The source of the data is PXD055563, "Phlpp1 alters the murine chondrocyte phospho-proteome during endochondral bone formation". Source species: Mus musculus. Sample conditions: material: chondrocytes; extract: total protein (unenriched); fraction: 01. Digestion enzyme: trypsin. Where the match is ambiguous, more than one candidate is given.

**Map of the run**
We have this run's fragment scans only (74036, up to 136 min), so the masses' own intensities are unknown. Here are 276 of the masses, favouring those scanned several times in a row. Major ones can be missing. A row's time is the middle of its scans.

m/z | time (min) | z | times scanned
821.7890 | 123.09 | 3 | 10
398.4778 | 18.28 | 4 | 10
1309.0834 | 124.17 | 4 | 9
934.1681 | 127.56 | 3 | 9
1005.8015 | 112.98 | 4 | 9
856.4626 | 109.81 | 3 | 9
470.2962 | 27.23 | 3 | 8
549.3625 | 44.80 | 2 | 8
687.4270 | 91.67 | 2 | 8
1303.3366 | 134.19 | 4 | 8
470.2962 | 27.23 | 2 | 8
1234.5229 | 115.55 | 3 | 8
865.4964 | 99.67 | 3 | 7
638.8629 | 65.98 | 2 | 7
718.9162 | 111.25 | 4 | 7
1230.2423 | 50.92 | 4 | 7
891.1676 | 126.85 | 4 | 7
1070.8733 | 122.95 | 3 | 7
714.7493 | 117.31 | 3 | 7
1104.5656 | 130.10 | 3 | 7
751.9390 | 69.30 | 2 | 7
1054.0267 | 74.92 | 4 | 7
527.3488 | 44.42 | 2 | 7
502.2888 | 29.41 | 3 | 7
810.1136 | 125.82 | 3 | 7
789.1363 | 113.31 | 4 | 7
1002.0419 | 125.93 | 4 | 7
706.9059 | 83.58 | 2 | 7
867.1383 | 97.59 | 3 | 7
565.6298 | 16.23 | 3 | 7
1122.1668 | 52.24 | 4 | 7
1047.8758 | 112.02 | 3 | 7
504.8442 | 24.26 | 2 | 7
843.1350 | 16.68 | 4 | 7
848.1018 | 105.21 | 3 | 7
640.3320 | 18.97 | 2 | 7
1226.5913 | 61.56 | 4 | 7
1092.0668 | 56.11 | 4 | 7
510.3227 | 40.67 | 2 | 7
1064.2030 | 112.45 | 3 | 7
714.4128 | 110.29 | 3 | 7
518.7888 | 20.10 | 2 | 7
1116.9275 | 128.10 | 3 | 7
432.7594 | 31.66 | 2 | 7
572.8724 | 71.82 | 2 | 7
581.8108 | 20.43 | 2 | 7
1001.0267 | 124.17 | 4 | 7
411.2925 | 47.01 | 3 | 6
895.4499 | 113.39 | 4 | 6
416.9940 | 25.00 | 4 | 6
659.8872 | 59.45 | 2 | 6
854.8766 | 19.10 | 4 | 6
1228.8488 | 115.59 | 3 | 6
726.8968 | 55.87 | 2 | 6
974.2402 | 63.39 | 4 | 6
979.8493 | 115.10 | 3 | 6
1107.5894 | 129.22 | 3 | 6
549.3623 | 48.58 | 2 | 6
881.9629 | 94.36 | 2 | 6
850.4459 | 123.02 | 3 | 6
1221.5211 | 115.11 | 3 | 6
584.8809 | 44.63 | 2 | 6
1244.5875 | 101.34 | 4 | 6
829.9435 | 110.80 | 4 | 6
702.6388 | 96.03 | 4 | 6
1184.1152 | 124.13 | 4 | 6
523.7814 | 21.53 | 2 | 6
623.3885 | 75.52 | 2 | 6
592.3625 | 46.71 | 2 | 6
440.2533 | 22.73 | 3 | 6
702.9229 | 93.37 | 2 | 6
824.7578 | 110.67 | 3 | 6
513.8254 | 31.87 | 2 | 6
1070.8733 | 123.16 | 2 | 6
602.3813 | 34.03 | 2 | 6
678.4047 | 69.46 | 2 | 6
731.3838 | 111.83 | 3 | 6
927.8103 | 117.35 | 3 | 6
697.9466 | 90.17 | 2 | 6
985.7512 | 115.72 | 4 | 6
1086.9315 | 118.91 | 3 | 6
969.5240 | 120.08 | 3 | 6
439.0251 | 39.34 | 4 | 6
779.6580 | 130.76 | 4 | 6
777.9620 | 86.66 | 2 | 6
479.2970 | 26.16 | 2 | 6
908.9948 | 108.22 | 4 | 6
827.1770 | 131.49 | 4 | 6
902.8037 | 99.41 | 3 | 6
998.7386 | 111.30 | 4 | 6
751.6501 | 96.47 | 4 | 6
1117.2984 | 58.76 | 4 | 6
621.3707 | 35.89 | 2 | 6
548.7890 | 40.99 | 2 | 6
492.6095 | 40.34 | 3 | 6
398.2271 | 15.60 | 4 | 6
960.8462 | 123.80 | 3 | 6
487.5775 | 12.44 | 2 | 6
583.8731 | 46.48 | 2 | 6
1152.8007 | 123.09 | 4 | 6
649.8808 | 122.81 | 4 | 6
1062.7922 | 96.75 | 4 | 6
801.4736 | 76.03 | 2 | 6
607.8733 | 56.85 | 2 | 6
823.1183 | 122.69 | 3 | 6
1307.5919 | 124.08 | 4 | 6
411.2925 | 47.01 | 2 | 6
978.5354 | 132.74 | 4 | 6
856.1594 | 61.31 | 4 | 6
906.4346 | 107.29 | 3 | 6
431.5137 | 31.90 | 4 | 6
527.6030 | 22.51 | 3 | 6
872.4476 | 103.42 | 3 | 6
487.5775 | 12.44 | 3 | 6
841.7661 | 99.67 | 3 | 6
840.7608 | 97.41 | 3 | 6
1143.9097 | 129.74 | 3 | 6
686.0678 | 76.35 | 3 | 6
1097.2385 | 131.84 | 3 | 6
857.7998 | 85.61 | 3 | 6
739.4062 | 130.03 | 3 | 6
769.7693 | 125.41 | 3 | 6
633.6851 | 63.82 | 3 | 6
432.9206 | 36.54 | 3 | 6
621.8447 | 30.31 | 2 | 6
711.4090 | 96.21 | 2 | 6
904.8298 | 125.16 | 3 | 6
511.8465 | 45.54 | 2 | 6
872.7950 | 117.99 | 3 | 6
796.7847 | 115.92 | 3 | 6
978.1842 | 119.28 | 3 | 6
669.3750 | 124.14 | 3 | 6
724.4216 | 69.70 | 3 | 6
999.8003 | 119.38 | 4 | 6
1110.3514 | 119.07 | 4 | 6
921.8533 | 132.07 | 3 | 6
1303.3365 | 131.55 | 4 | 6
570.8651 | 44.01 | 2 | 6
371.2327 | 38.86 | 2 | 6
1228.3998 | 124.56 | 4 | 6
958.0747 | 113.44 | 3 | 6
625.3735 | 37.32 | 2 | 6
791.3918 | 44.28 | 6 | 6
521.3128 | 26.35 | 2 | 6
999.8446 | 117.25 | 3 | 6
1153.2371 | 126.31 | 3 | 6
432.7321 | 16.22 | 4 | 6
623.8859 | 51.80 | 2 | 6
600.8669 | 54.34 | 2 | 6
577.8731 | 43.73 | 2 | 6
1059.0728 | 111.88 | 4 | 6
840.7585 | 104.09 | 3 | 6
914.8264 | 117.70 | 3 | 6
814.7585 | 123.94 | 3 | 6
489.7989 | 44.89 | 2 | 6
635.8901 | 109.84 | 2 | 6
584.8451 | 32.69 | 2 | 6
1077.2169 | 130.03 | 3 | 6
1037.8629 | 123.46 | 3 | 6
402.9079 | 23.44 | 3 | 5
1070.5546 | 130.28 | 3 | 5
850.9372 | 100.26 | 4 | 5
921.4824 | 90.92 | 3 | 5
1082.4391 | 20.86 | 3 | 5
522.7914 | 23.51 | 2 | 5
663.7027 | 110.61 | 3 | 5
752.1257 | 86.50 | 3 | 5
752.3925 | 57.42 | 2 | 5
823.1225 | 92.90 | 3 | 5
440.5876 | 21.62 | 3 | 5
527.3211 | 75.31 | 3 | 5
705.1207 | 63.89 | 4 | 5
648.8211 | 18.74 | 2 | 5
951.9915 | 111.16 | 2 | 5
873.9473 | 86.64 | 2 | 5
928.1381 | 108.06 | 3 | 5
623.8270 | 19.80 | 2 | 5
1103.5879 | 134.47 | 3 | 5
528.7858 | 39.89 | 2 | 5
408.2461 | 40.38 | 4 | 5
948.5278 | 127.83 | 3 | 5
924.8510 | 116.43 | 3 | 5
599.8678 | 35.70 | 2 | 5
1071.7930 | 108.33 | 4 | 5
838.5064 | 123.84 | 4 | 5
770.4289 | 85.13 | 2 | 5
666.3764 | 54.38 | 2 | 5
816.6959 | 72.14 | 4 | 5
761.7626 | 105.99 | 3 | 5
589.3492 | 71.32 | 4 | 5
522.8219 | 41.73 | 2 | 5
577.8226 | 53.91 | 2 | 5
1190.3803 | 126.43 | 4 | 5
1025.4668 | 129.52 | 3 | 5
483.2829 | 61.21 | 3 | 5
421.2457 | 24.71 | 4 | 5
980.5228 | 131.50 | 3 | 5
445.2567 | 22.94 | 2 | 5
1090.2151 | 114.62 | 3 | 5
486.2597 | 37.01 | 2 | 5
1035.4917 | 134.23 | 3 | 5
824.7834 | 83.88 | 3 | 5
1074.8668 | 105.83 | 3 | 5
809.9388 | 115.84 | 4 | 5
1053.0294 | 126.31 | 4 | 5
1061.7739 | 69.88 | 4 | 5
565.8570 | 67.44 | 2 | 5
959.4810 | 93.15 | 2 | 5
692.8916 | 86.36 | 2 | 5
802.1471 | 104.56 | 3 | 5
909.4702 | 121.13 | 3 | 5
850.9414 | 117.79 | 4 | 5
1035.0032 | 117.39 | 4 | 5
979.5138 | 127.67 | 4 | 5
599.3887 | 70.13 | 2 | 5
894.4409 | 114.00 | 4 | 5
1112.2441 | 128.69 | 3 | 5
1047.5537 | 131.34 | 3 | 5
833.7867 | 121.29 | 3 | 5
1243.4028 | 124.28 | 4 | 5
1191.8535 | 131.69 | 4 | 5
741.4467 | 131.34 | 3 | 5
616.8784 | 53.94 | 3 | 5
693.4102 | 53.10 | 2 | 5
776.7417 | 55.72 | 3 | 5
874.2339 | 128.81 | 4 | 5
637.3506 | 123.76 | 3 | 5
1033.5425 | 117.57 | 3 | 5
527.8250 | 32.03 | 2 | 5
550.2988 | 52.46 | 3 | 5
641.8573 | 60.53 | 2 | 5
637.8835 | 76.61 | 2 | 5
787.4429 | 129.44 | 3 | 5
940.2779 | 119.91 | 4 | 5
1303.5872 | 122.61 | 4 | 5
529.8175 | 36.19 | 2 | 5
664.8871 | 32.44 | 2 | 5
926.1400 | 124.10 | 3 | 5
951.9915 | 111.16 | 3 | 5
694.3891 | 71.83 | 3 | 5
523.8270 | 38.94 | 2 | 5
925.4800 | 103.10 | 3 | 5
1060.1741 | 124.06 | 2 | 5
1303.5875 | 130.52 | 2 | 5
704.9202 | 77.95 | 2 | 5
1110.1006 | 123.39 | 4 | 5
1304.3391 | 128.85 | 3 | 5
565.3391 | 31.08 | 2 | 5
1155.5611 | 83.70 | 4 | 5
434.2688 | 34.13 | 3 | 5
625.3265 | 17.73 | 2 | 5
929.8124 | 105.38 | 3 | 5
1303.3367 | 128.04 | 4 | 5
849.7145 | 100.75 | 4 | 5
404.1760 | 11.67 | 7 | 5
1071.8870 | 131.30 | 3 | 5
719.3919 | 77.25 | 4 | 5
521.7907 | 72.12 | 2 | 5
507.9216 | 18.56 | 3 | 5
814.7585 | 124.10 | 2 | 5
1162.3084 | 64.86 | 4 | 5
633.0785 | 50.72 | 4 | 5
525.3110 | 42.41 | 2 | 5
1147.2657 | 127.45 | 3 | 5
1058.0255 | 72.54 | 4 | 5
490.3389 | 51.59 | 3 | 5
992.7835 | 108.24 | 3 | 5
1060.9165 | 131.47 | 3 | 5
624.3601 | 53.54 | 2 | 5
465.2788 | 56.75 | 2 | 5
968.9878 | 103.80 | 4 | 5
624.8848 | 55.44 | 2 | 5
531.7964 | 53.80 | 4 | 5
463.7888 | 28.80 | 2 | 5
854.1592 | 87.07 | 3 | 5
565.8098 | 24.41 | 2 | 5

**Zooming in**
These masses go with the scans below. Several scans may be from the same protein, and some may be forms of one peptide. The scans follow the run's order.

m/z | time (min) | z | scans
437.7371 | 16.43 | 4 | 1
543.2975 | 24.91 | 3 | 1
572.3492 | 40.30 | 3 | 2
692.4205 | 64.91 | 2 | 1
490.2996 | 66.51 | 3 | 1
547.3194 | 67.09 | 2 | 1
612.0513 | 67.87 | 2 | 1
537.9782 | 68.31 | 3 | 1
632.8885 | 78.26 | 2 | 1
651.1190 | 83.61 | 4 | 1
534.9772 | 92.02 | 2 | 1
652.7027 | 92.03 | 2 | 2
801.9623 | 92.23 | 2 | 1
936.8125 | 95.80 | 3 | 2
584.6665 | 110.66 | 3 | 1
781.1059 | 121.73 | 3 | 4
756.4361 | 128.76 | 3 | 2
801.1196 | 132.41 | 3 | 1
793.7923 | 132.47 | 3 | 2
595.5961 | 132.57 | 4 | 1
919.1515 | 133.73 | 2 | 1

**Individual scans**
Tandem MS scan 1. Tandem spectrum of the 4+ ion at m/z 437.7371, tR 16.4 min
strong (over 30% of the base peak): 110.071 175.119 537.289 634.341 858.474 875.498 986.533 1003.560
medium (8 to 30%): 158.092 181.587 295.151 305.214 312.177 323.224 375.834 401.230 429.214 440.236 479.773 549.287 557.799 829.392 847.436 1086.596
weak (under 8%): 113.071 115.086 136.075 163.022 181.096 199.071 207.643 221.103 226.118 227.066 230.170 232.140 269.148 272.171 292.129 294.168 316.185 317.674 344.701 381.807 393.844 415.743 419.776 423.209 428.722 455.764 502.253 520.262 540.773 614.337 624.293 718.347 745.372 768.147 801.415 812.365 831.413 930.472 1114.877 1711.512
Proposed sequence: [+304.2071]-ERGPGGQQPPQHR
Estimated confidence: 0.99
Not ruled out: nothing close
Peak labels: immonium H (110.071) | y1-NH3 (158.092) | y1 (175.119) | int. QP (226.118) | y4(2+) (269.148) | y2-H2O (294.168) | y2-NH3 (295.151) | cleaved tag (305.214) | y2 (312.177) | y5(2+) (317.674) | b5(2+) (401.230) | y3-NH3 (423.209) | y3 (440.236) | y4-NH3 (520.262) | y4 (537.289) | b8-NH3(2+) (549.287) | b8(2+) (557.799) | y5 (634.341) | y6-NH3 (745.372) | b6 (858.474) | b7 (986.533)

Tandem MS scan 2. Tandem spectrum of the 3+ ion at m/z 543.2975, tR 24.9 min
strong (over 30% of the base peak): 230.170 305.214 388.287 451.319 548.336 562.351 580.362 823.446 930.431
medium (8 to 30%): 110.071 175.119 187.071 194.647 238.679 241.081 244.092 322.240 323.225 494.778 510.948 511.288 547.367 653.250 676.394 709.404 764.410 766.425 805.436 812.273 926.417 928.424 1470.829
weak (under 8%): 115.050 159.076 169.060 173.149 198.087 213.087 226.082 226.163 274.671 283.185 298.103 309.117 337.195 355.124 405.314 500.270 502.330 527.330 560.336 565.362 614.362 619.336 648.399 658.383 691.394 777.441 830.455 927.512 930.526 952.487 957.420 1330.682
Proposed sequence: K[+304.2071]DQEGGEEK[+304.2071]
Estimated confidence: 0.85
Not ruled out: [+304.2071]-KDQEGGEEK[+304.2071] (0.10)
Positional isomers that this scan does not fully resolve.
Peak labels (top candidate): int. GG (115.050) | int. EG-CO (159.076) | int. EG-H2O (169.060) | int. EG (187.071) | y1(2+) (226.163) | int. DQ (244.092) | b2(2+) (274.671) | cleaved tag (305.214) | a1 (405.314) | y1 (451.319) | b2 (548.336) | y2-H2O (562.351) | y2 (580.362) | a3 (648.399) | b3-H2O (658.383) | b3 (676.394) | y3-H2O (691.394) | y3 (709.404) | y4 (766.425) | a4 (777.441) | b4 (805.436) | y5 (823.446) | y6 (952.487)

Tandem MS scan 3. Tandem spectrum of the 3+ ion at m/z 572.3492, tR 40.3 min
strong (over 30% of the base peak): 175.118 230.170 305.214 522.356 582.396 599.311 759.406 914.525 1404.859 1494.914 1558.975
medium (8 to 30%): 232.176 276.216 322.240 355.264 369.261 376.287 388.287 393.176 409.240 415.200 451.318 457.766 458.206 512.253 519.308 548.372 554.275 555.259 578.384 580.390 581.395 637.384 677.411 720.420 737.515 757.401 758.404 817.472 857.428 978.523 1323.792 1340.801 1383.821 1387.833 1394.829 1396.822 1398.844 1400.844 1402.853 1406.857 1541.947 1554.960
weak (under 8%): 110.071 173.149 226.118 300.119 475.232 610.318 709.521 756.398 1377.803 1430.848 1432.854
Proposed sequence: [+304.2071]-K[+304.2071]PPM[+15.9949]DAK[+304.2071]
Estimated confidence: 0.90
Not ruled out: nothing close
Peak labels: cleaved tag (305.214) | b1(2+) (369.261) | y1 (451.318) | y2 (522.356) | y3 (637.384) | a1 (709.521) | y4-CH4SO (720.420) | b1 (737.515) | y5-CH4SO (817.472) | y6-CH4SO (914.525) | y6 (978.523)

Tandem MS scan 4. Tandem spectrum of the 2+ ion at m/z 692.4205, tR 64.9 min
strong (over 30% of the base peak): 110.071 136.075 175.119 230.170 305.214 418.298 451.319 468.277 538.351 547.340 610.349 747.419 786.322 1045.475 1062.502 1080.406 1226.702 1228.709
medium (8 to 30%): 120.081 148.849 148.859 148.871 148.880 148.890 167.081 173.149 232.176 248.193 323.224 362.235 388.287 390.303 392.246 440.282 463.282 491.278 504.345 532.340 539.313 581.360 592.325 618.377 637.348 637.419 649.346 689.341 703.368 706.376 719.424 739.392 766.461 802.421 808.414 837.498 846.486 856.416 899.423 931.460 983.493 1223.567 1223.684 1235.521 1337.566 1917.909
Proposed sequence: [+304.2071]-LEAEVSK[+304.2071]
Estimated confidence: 0.99
Not ruled out: nothing close
Peak labels: cleaved tag (305.214) | a1 (390.303) | b1 (418.298) | y1 (451.319) | y2 (538.351) | b2 (547.340) | b3 (618.377) | y3 (637.419) | a4 (719.424) | b4 (747.419) | y4 (766.461) | y5 (837.498) | b5 (846.486)

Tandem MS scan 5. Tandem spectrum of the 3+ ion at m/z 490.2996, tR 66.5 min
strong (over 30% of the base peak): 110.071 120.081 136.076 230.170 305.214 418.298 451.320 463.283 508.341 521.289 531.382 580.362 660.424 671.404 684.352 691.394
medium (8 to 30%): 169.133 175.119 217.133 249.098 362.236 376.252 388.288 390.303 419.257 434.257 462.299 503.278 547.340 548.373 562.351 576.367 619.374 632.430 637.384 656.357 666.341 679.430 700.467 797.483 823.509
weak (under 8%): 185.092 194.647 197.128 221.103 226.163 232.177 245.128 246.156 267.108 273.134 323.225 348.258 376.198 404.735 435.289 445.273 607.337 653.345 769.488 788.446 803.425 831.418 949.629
Proposed sequence: [+304.2071]-LLEHYGK[+304.2071] at M+1
Estimated confidence: 0.95
Not ruled out: nothing close
Peak labels: immonium H (110.071) | immonium Y (136.076) | y1(2+) (226.163) | int. EH-H2O (249.098) | int. EH (267.108) | cleaved tag (305.214) | a1 (390.303) | y4(2+) (404.735) | b1 (418.298) | y1 (451.320) | y2 (508.341) | b2 (531.382) | a3 (632.430) | b3 (660.424) | y3 (671.404) | a4 (769.488) | b4 (797.483)

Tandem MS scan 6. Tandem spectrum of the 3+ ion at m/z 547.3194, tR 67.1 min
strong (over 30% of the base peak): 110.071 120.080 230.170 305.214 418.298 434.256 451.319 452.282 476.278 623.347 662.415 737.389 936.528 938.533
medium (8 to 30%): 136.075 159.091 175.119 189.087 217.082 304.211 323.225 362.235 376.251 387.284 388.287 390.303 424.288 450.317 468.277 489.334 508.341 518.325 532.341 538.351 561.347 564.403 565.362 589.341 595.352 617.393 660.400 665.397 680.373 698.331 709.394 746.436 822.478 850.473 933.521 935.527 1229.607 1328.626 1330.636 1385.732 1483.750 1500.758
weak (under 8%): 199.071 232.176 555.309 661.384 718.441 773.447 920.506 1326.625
Proposed sequence: [+304.2071]-GNFNIQPNK[+304.2071]
Estimated confidence: 0.99
Not ruled out: nothing close
Peak labels: immonium F (120.080) | cleaved tag (305.214) | b1 (362.235) | y1 (451.319) | y5(2+) (452.282) | b2 (476.278) | y2 (565.362) | a3 (595.352) | b3 (623.347) | y3 (662.415) | a4 (709.394) | b4 (737.389) | y4-NH3 (773.447) | a5 (822.478) | b5 (850.473)

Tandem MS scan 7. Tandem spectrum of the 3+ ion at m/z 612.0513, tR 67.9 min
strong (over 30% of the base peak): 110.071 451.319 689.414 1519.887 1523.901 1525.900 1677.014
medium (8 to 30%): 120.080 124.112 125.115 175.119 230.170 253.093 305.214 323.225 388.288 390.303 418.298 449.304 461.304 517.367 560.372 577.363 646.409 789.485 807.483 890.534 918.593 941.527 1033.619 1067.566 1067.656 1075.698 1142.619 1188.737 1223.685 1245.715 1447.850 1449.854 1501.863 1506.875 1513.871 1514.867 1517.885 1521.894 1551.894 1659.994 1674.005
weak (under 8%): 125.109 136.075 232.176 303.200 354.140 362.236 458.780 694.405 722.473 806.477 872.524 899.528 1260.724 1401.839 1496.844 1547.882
Proposed sequence: [+304.2071]-LVENRPVALSK[+304.2071]
Estimated confidence: 0.90
Not ruled out: nothing close
Peak labels: cleaved tag (305.214) | a1 (390.303) | b1 (418.298) | y1 (451.319) | b5(2+) (458.780) | b2 (517.367) | b3 (646.409) | y4 (722.473) | b5-NH3 (899.528) | y6 (918.593) | y8 (1188.737)

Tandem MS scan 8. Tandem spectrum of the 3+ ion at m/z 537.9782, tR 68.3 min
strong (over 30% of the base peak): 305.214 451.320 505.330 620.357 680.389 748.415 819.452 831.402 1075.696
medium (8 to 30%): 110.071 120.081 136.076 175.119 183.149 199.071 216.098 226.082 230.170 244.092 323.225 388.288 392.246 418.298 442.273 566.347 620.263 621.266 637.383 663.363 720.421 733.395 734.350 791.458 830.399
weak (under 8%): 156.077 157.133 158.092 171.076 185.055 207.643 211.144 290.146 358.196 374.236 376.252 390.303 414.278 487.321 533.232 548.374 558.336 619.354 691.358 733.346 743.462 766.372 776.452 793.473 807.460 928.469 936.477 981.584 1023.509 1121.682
Proposed sequence: [+304.2071]-SLDQAINDK[+304.2071]
Estimated confidence: 0.99
Not ruled out: nothing close
Peak labels: int. DQ-CO (216.098) | int. DQ (244.092) | cleaved tag (305.214) | b1 (392.246) | y1 (451.320) | b2-H2O (487.321) | b2 (505.330) | y2 (566.347) | b3 (620.357) | y3-NH3 (663.363) | y3 (680.389) | a4 (720.421) | b4 (748.415) | y4-NH3 (776.452) | a5 (791.458) | y4 (793.473) | b5 (819.452)

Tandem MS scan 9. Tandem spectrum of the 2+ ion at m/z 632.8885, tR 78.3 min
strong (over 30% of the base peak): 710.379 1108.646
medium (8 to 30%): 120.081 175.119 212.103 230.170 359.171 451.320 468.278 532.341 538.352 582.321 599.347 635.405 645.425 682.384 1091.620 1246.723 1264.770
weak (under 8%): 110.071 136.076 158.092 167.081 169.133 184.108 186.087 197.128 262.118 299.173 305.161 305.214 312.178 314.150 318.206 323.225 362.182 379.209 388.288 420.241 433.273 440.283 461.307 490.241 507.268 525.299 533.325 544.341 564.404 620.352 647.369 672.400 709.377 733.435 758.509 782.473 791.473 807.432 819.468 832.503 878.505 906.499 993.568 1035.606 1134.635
Proposed sequence: [+304.2071]-QVIIQGFR
Estimated confidence: 0.90
Not ruled out: nothing close
Peak labels: immonium F (120.081) | y1-NH3 (158.092) | y1 (175.119) | y2-NH3 (305.161) | cleaved tag (305.214) | y3-NH3 (362.182) | y3 (379.209) | b1 (433.273) | y4-NH3 (490.241) | y4 (507.268) | b2 (532.341) | y5 (620.352) | b3 (645.425) | y6 (733.435) | b4 (758.509) | y7 (832.503) | p (1264.770)
Another precursor seems to contribute: [+304.2071]-YGGQPVPNFPSK[+304.2071] (3+), giving y1 (451.320) | b2 (525.299) | y2 (538.352) | b3 (582.321) | y3 (635.405) | b4 (710.379) | y4 (782.473) | b5 (807.432) | b6 (906.499) | y6 (993.568)

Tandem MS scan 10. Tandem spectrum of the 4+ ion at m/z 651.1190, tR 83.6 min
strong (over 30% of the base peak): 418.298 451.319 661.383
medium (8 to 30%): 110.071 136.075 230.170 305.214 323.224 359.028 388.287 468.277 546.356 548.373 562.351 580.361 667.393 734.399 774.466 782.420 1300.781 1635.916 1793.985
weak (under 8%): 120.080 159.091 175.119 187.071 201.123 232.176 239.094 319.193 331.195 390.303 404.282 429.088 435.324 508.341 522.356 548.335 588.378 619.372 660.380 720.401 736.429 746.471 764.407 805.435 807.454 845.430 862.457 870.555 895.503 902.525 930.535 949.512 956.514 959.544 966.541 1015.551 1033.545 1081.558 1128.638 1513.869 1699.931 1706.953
Proposed sequence: [+304.2071]-LQDLQGEK[+304.2071]DALDSEK[+304.2071]
Estimated confidence: 0.99
Not ruled out: nothing close
Peak labels: int. GE (187.071) | cleaved tag (305.214) | a1 (390.303) | b1 (418.298) | y1 (451.319) | b2 (546.356) | int. K[+304.2071]D (548.335) | y2-H2O (562.351) | y2 (580.361) | int. GEK[+304.2071] (619.372) | b3 (661.383) | y3 (667.393) | int. GEK[+304.2071]D (734.399) | a4 (746.471) | y4-H2O (764.407) | b4 (774.466) | y4 (782.420) | y5 (895.503) | b5 (902.525) | y6-NH3 (949.512) | b6 (959.544) | y6 (966.541) | y7 (1081.558) | y8 (1513.869) | b9 (1635.916) | y10 (1699.931) | b10 (1706.953)

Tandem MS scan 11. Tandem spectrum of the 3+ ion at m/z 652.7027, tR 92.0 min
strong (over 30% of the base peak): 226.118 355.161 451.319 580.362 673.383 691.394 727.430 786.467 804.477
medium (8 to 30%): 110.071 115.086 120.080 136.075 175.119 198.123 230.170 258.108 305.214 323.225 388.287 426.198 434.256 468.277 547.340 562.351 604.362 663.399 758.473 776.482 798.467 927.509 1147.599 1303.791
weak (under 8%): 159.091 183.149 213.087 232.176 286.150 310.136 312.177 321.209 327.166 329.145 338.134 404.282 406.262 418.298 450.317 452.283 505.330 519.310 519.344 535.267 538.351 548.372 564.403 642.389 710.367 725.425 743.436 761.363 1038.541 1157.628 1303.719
Proposed sequence: [+304.2071]-ELGSLPQEAFEK[+304.2071]
Estimated confidence: 0.99
Not ruled out: nothing close
Peak labels: immonium F (120.080) | int. PQ-CO (198.123) | int. PQ (226.118) | int. QE (258.108) | cleaved tag (305.214) | int. QEA (329.145) | int. PQE (355.161) | a1 (406.262) | int. PQEA (426.198) | b1 (434.256) | y1 (451.319) | a2 (519.344) | b2 (547.340) | y2-H2O (562.351) | y2 (580.362) | b3 (604.362) | a4 (663.399) | b4-H2O (673.383) | b4 (691.394) | y3 (727.430) | a5 (776.482) | b5-H2O (786.467) | y4 (798.467) | b5 (804.477) | y5 (927.509) | y6-NH3 (1038.541)

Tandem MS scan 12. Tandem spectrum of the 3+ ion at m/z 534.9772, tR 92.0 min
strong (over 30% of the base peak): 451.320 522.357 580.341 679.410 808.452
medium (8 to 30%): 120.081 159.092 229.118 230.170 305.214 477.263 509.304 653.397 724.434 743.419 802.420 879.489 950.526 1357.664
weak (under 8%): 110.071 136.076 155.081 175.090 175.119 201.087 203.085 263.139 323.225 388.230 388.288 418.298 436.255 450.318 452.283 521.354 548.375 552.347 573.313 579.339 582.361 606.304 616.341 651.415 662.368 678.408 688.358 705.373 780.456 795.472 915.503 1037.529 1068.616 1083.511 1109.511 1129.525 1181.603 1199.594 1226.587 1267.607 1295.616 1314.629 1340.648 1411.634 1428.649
Proposed sequence: [+304.2071]-FGAVEAAMAK[+304.2071]
Estimated confidence: 0.99
Not ruled out: nothing close
Peak labels: immonium F (120.081) | int. AM-CO (175.090) | int. EA (201.087) | int. AM (203.085) | int. VE (229.118) | cleaved tag (305.214) | y1 (451.320) | b1 (452.283) | b2 (509.304) | y2 (522.357) | a3 (552.347) | b3 (580.341) | a4 (651.415) | y3 (653.397) | b4 (679.410) | y4 (724.434) | a5 (780.456) | y5 (795.472) | b5 (808.452) | b6 (879.489) | b7 (950.526)

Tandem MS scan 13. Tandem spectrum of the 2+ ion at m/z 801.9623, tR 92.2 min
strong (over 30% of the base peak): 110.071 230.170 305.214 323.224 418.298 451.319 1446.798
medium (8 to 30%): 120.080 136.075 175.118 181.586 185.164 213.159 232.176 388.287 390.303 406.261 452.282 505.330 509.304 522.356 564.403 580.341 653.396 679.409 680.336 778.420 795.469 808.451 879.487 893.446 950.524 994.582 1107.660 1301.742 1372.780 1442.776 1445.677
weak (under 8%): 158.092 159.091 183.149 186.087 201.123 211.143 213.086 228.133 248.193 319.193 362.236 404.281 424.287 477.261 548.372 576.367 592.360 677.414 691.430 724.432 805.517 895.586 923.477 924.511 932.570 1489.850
The same neutral mass as scan 12, in a different charge state and at about the same time. The peaks in common include scan 12's b5, b6, b7, y1, y2, y3, y4 and y5.
Proposed sequence: [+304.2071]-FGAVEAAMAK[+304.2071]
Estimated confidence: 0.99
Not ruled out: nothing close
Peak labels: immonium F (120.080) | int. GAV (228.133) | cleaved tag (305.214) | a1 (424.287) | y1 (451.319) | b1 (452.282) | y2-NH3 (505.330) | b2 (509.304) | y2 (522.356) | b3 (580.341) | y3 (653.396) | b4 (679.409) | y4 (724.432) | y5 (795.469) | b5 (808.451) | b6 (879.487) | y6 (924.511) | b7 (950.524)

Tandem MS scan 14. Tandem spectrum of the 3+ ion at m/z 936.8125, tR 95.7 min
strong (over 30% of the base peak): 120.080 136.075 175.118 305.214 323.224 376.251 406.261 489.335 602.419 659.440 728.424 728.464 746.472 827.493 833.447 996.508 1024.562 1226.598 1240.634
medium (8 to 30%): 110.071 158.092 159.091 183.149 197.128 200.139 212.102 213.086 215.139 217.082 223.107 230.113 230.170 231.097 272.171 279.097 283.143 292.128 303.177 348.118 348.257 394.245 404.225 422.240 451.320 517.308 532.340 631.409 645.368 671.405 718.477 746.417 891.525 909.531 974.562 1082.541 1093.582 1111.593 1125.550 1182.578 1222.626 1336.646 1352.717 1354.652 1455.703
Proposed sequence: [+304.2071]-AILGSYDSELTQTEYSTQLTQR
Estimated confidence: 0.99
Not ruled out: nothing close
Peak labels: immonium Y (136.075) | y1-NH3 (158.092) | y1 (175.118) | int. LT-H2O (197.128) | int. TQ-H2O (212.102) | int. TE-H2O (213.086) | int. LT (215.139) | int. SE (217.082) | int. TQ (230.113) | int. TE (231.097) | int. YD (279.097) | y2 (303.177) | cleaved tag (305.214) | a1 (348.257) | b1 (376.251) | y3 (404.225) | b2 (489.335) | y4 (517.308) | b3 (602.419) | y5 (645.368) | b4 (659.440) | a5 (718.477) | b5-H2O (728.464) | y6 (746.417) | b5 (746.472) | y7 (833.447) | b6-H2O (891.525) | b6 (909.531) | y8 (996.508) | b7 (1024.562) | b8-H2O (1093.582) | b8 (1111.593) | y9 (1125.550) | b9-H2O (1222.626) | y10 (1226.598) | b9 (1240.634) | y11-H2O (1336.646) | y11 (1354.652) | y12 (1455.703)

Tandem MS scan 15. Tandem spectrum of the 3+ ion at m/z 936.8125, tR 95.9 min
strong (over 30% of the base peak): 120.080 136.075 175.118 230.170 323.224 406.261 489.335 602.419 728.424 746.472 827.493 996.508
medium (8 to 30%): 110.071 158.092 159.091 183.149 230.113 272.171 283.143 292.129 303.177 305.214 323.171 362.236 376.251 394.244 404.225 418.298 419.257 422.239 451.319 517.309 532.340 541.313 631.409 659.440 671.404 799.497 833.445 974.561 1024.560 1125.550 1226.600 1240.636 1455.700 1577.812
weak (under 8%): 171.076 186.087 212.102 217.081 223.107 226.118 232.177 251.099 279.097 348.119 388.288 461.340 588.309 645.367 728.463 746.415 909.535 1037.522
The same precursor as scan 14 and at about the same time. The peaks in common include scan 14's y4, y5, y6, y7, y8, y9, y10 and y12.
Proposed sequence: [+304.2071]-AILGSYDSELTQTEYSTQLTQR
Estimated confidence: 0.99
Not ruled out: nothing close
Peak labels: immonium Y (136.075) | y1-NH3 (158.092) | y1 (175.118) | y2 (303.177) | cleaved tag (305.214) | b1 (376.251) | y3 (404.225) | a2 (461.340) | b2 (489.335) | y4 (517.309) | b3 (602.419) | y5 (645.367) | b4 (659.440) | b5-H2O (728.463) | y6 (746.415) | b5 (746.472) | y7 (833.445) | b6 (909.535) | y8 (996.508) | b7 (1024.560) | y9 (1125.550) | y10 (1226.600) | b9 (1240.636) | y12 (1455.700)

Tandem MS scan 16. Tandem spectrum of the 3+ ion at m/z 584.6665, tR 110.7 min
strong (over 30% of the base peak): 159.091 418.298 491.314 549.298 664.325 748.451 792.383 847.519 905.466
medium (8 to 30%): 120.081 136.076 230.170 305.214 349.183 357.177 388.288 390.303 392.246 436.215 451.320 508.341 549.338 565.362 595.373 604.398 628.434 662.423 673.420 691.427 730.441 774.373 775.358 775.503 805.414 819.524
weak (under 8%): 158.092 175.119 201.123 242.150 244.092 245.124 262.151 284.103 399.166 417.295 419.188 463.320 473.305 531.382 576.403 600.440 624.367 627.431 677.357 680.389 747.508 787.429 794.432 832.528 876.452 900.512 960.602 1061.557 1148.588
Proposed sequence: [+304.2071]-SVLSGVLQDISSSR
Estimated confidence: 0.99
Not ruled out: nothing close
Peak labels: y1-NH3 (158.092) | y1 (175.119) | int. LS (201.123) | int. LQ (242.150) | int. QD (244.092) | y2-NH3 (245.124) | y2 (262.151) | cleaved tag (305.214) | y3 (349.183) | int. LQD (357.177) | b1 (392.246) | y4-NH3 (419.188) | y4 (436.215) | a2 (463.320) | b2-H2O (473.305) | b2 (491.314) | y5 (549.298) | a3 (576.403) | b3 (604.398) | y6 (664.325) | b4-H2O (673.420) | b4 (691.427) | b5-H2O (730.441) | b5 (748.451) | y7-H2O (774.373) | y7-NH3 (775.358) | y7 (792.383) | a6 (819.524) | b6 (847.519) | y8 (905.466) | b7 (960.602) | y10 (1061.557) | y11 (1148.588)

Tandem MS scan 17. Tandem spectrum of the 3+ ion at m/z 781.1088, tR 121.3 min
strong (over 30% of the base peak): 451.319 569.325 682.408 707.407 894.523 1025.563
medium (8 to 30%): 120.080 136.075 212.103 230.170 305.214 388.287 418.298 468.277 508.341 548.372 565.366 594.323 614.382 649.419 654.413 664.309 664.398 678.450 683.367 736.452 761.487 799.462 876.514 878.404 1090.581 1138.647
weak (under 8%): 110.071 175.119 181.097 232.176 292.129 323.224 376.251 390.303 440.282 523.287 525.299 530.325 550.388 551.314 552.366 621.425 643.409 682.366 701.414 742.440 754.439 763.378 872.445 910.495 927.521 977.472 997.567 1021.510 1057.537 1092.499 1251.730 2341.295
Proposed sequence: [+304.2071]-IFLTDMIIYQGQYK[+304.2071]
Estimated confidence: 0.99
Not ruled out: nothing close
Peak labels: immonium F (120.080) | immonium Y (136.075) | int. YQ (292.129) | cleaved tag (305.214) | a1 (390.303) | b1 (418.298) | y1 (451.319) | b2 (565.366) | y2 (614.382) | b3 (678.450) | y3 (742.440) | b4-H2O (761.487) | y4 (799.462) | b5-H2O (876.514) | b5 (894.523) | y5-NH3 (910.495) | y5 (927.521) | a6 (997.567) | b6 (1025.563) | y6 (1090.581) | b7 (1138.647) | b8 (1251.730) | p (2341.295)
Another precursor seems to contribute: [+304.2071]-AM[+15.9949]ALPSSGEGLAFFTFPNIDSPTK[+304.2071] (4+), giving b2 (523.287) | y2 (552.366) | b3 (594.323) | y3 (649.419) | b4 (707.407) | y4 (736.452)

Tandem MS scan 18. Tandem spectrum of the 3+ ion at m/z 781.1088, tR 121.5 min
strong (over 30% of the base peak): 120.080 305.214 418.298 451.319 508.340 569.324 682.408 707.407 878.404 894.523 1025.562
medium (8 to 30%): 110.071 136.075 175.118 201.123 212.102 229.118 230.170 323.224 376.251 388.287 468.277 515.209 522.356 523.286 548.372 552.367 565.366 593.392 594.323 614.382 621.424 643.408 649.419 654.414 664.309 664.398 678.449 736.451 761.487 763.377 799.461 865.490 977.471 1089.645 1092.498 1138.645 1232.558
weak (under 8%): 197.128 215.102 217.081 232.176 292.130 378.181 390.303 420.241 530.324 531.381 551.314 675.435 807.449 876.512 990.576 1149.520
The same precursor as scan 17 and at about the same time. The peaks in common include that scan's b2, b3, b5, b6, b7, y1, y2 and y4.
Proposed sequence: [+304.2071]-IFLTDMIIYQGQYK[+304.2071]
Estimated confidence: 0.99
Not ruled out: nothing close
Peak labels: immonium F (120.080) | immonium Y (136.075) | cleaved tag (305.214) | a1 (390.303) | b1 (418.298) | y1 (451.319) | b2 (565.366) | y2 (614.382) | b3 (678.449) | b4-H2O (761.487) | y4 (799.461) | b5-H2O (876.512) | b5 (894.523) | b6 (1025.562) | b7 (1138.645)
Another precursor seems to contribute: [+304.2071]-AM[+15.9949]ALPSSGEGLAFFTFPNIDSPTK[+304.2071] (4+), giving b2 (523.286) | y2 (552.367) | b3 (594.323) | y3 (649.419) | b4 (707.407) | y4 (736.451)

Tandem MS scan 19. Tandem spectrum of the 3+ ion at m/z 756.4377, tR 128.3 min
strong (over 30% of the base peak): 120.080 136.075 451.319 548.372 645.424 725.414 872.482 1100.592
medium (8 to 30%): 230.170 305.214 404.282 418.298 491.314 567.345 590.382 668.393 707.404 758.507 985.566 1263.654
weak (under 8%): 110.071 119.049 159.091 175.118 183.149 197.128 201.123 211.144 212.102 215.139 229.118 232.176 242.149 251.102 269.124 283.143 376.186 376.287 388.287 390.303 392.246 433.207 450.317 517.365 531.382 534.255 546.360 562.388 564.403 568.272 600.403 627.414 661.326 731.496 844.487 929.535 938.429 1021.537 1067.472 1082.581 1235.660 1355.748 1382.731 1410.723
Proposed sequence: [+304.2071]-VYTGFLDYFVLPPK[+304.2071]
Estimated confidence: 0.99
Not ruled out: nothing close
Peak labels: immonium F (120.080) | immonium Y (136.075) | int. LP-CO (183.149) | int. LD-CO (201.123) | int. LP (211.144) | int. LD (229.118) | cleaved tag (305.214) | int. FLD (376.186) | a1 (376.287) | b1 (404.282) | int. GFLD (433.207) | y1 (451.319) | y2 (548.372) | b2 (567.345) | y3-H2O (627.414) | y3 (645.424) | b3 (668.393) | b4-H2O (707.404) | b4 (725.414) | y4 (758.507) | a5 (844.487) | b5 (872.482) | b6 (985.566) | b7-H2O (1082.581) | b7 (1100.592) | a8 (1235.660) | b8 (1263.654) | a9 (1382.731) | b9 (1410.723)

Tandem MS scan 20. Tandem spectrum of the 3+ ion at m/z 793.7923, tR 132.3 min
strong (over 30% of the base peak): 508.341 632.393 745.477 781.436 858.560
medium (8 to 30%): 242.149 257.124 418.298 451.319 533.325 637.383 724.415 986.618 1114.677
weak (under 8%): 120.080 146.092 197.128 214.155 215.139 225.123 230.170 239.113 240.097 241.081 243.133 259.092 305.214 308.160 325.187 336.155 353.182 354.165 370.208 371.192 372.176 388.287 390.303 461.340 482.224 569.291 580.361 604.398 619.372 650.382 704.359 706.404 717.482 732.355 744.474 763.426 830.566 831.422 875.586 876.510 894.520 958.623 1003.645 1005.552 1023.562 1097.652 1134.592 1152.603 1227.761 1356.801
Proposed sequence: [+304.2071]-IDVLLQQIEELGSEGK[+304.2071]
Estimated confidence: 0.99
Not ruled out: nothing close
Peak labels: int. LQ-CO (214.155) | int. IE-CO (215.139) | int. IE-H2O (225.123) | int. EE-H2O (241.081) | int. LQ (242.149) | int. IE (243.133) | int. QQ (257.124) | int. EE (259.092) | cleaved tag (305.214) | int. QIE-H2O (353.182) | int. IEE-H2O (354.165) | int. LQQ (370.208) | int. QIE (371.192) | int. IEE (372.176) | a1 (390.303) | b1 (418.298) | y1 (451.319) | y2 (508.341) | b2 (533.325) | a3 (604.398) | y3-H2O (619.372) | b3 (632.393) | y3 (637.383) | y4-H2O (706.404) | a4 (717.482) | y4 (724.415) | b4 (745.477) | y5-H2O (763.426) | y5 (781.436) | a5 (830.566) | b5 (858.560) | y6-H2O (876.510) | y6 (894.520) | a6 (958.623) | b6 (986.618) | y7-H2O (1005.552) | y7 (1023.562) | b7-NH3 (1097.652) | b7 (1114.677) | y8-H2O (1134.592) | y8 (1152.603) | b8 (1227.761) | b9 (1356.801)

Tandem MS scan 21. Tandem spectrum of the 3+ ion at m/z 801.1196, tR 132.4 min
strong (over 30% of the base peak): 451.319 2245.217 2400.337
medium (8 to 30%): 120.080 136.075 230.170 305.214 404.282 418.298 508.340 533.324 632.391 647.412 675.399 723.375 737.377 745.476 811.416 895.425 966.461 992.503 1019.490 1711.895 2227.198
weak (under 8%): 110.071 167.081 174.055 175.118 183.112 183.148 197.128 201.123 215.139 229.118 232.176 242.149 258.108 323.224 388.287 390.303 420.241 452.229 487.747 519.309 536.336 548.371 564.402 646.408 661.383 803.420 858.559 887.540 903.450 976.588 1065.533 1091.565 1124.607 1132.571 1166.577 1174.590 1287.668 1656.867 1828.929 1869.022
Against scan 20, this peptide measures about 21.98 Da heavier. Recurring here: that scan's b1, b2, b3, b4, b5, y1 and y2. Shifted by that mass: scan 20's y8 to 1174.590.
Proposed sequence: [+304.2071]-IDVLLQQIEELGSEGK[+304.2071] + a sodium ion in place of a proton (+21.982 Da) (site open)
Estimated confidence: 0.90
Not ruled out: nothing close
Peak labels: cleaved tag (305.214) | a1 (390.303) | b1 (418.298) | y1 (451.319) | y2 (508.340) | b2 (533.324) | b3 (632.391) | b4 (745.476) | b5 (858.559) | y8 (1174.590) | y9 (1287.668) | y12 (1656.867) | y14 (1869.022)

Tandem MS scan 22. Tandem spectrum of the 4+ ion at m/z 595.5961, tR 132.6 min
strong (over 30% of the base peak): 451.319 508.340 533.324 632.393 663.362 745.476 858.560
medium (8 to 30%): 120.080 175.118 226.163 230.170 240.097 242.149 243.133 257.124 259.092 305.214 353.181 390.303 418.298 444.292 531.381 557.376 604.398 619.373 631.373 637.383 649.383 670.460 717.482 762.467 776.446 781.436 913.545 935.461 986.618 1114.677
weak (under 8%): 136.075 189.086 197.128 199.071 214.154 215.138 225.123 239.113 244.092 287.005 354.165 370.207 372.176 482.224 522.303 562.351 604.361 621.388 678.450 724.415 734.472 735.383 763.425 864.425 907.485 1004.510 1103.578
Same neutral mass as scan 20, in a different charge state and at about the same time. Recurring here: that scan's b5, b6, b7, y1, y2, y3, y4 and y5.
Proposed sequence: [+304.2071]-IDVLLQQIEELGSEGK[+304.2071]
Estimated confidence: 0.99
Not ruled out: nothing close
Peak labels: int. LQ-CO (214.154) | int. IE-CO (215.138) | int. IE-H2O (225.123) | y1(2+) (226.163) | int. LQ (242.149) | int. IE (243.133) | int. QQ (257.124) | int. EE (259.092) | cleaved tag (305.214) | int. IEE-H2O (354.165) | int. LQQ (370.207) | int. IEE (372.176) | a1 (390.303) | b1 (418.298) | y1 (451.319) | y2 (508.340) | b2 (533.324) | a3 (604.398) | y3-H2O (619.373) | b3 (632.393) | y3 (637.383) | a4 (717.482) | y4 (724.415) | b4 (745.476) | y5-H2O (763.425) | y5 (781.436) | b5 (858.560) | b6 (986.618) | b7 (1114.677)

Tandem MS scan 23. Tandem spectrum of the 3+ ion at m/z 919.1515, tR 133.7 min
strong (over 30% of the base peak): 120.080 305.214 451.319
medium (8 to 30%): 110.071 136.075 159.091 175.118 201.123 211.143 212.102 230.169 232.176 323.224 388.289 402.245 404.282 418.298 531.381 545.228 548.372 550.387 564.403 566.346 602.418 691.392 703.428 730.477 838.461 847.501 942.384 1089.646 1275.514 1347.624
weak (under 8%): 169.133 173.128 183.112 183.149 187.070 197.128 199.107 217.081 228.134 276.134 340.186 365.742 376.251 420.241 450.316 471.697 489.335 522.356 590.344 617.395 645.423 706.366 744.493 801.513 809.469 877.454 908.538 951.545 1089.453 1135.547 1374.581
Proposed sequence: [+304.2071]-M[+15.9949]EMDDFGEVFQIILNTVK[+304.2071] at M+2
Estimated confidence: 0.45
Not ruled out: [+304.2071]-MEM[+15.9949]DDFGEVFQIILNTVK[+304.2071] at M+2 (0.30); other (0.25)
Positional isomers that this scan does not fully resolve.
Peak labels (top candidate): immonium F (120.080) | cleaved tag (305.214) | y1 (451.319) | y2 (550.387) | b5 (942.384) | b6 (1089.453) | b8 (1275.514) | b9 (1374.581)
Another precursor seems to contribute: [+304.2071]-LIAQAC[+57.0215]VSIFPDSGNFNVDNIR (3+), giving y1 (175.118) | y3 (402.245) | b2 (531.381) | b3 (602.418) | b4 (730.477) | b5 (801.513) | y7 (877.454) | y10 (1135.547) | y12 (1347.624)

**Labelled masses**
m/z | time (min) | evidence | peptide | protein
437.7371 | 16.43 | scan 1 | [+304.2071]-ERGPGGQQPPQHR | Ppp1r9b
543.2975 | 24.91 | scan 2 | K[+304.2071]DQEGGEEK[+304.2071] (site uncertain) | Diaph1
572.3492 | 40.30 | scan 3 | [+304.2071]-K[+304.2071]PPM[+15.9949]DAK[+304.2071] | Gsta1
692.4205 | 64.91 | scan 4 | [+304.2071]-LEAEVSK[+304.2071] | Diaph1 (or a close relative)
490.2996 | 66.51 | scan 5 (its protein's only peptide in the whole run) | [+304.2071]-LLEHYGK[+304.2071] at M+1 | Trps1 (or a close relative) (rests on one peptide)
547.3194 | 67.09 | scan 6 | [+304.2071]-GNFNIQPNK[+304.2071] | Cyb5r1
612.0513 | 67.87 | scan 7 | [+304.2071]-LVENRPVALSK[+304.2071] | Tmem131
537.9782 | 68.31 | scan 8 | [+304.2071]-SLDQAINDK[+304.2071] | Smc3
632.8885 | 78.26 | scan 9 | [+304.2071]-QVIIQGFR | Smc3
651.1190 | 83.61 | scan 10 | [+304.2071]-LQDLQGEK[+304.2071]DALDSEK[+304.2071] | Diaph1
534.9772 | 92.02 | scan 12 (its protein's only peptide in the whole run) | [+304.2071]-FGAVEAAMAK[+304.2071] | Ptges2 (rests on one peptide)
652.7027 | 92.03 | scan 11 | [+304.2071]-ELGSLPQEAFEK[+304.2071] | Smc3
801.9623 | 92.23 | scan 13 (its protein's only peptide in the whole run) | [+304.2071]-FGAVEAAMAK[+304.2071] | Ptges2 (rests on one peptide)
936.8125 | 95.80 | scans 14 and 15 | [+304.2071]-AILGSYDSELTQTEYSTQLTQR | Mad1l1
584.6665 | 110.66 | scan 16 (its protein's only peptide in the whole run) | [+304.2071]-SVLSGVLQDISSSR | Trps1 (rests on one peptide)
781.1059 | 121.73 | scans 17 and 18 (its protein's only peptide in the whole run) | [+304.2071]-IFLTDMIIYQGQYK[+304.2071] | Ints10 (rests on one peptide)
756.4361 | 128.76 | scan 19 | [+304.2071]-VYTGFLDYFVLPPK[+304.2071] | Tmem131
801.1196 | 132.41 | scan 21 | [+304.2071]-IDVLLQQIEELGSEGK[+304.2071] and a sodium ion in place of a proton (+21.982 Da), position not fixed by the fragments | Luc7l3
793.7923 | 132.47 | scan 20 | [+304.2071]-IDVLLQQIEELGSEGK[+304.2071] | Luc7l3
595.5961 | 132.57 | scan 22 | [+304.2071]-IDVLLQQIEELGSEGK[+304.2071] | Luc7l3
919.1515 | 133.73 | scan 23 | [+304.2071]-M[+15.9949]EMDDFGEVFQIILNTVK[+304.2071] at M+2 (only a guess) | Diaph1, if the peptide is right

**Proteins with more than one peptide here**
- Scans 2, 4 and 10: 3 peptides of Protein diaphanous homolog 1 (Diaph1, O08808). These scans cover residues 504-518, 528-534 and 813-821 of its 1255 residues. 1 of the peptides could also come from a close relative. Scan 23 may belong here too.
- Scans 5 and 16: 2 peptides of Zinc finger transcription factor Trps1 (Trps1, Q925H1). These scans cover residues 285-298 and 451-457 of its 1281 residues. 1 of the peptides could also come from a close relative.
- Scans 7 and 19: 2 peptides of Transmembrane protein 131 (Tmem131, O70472). These scans cover residues 531-544 and 1526-1536 of its 1877 residues.
- Scans 8, 9 and 11: 3 peptides of Structural maintenance of chromosomes protein 3 (Smc3, Q9CW03). These scans cover residues 5-12, 401-409 and 945-956 of its 1217 residues.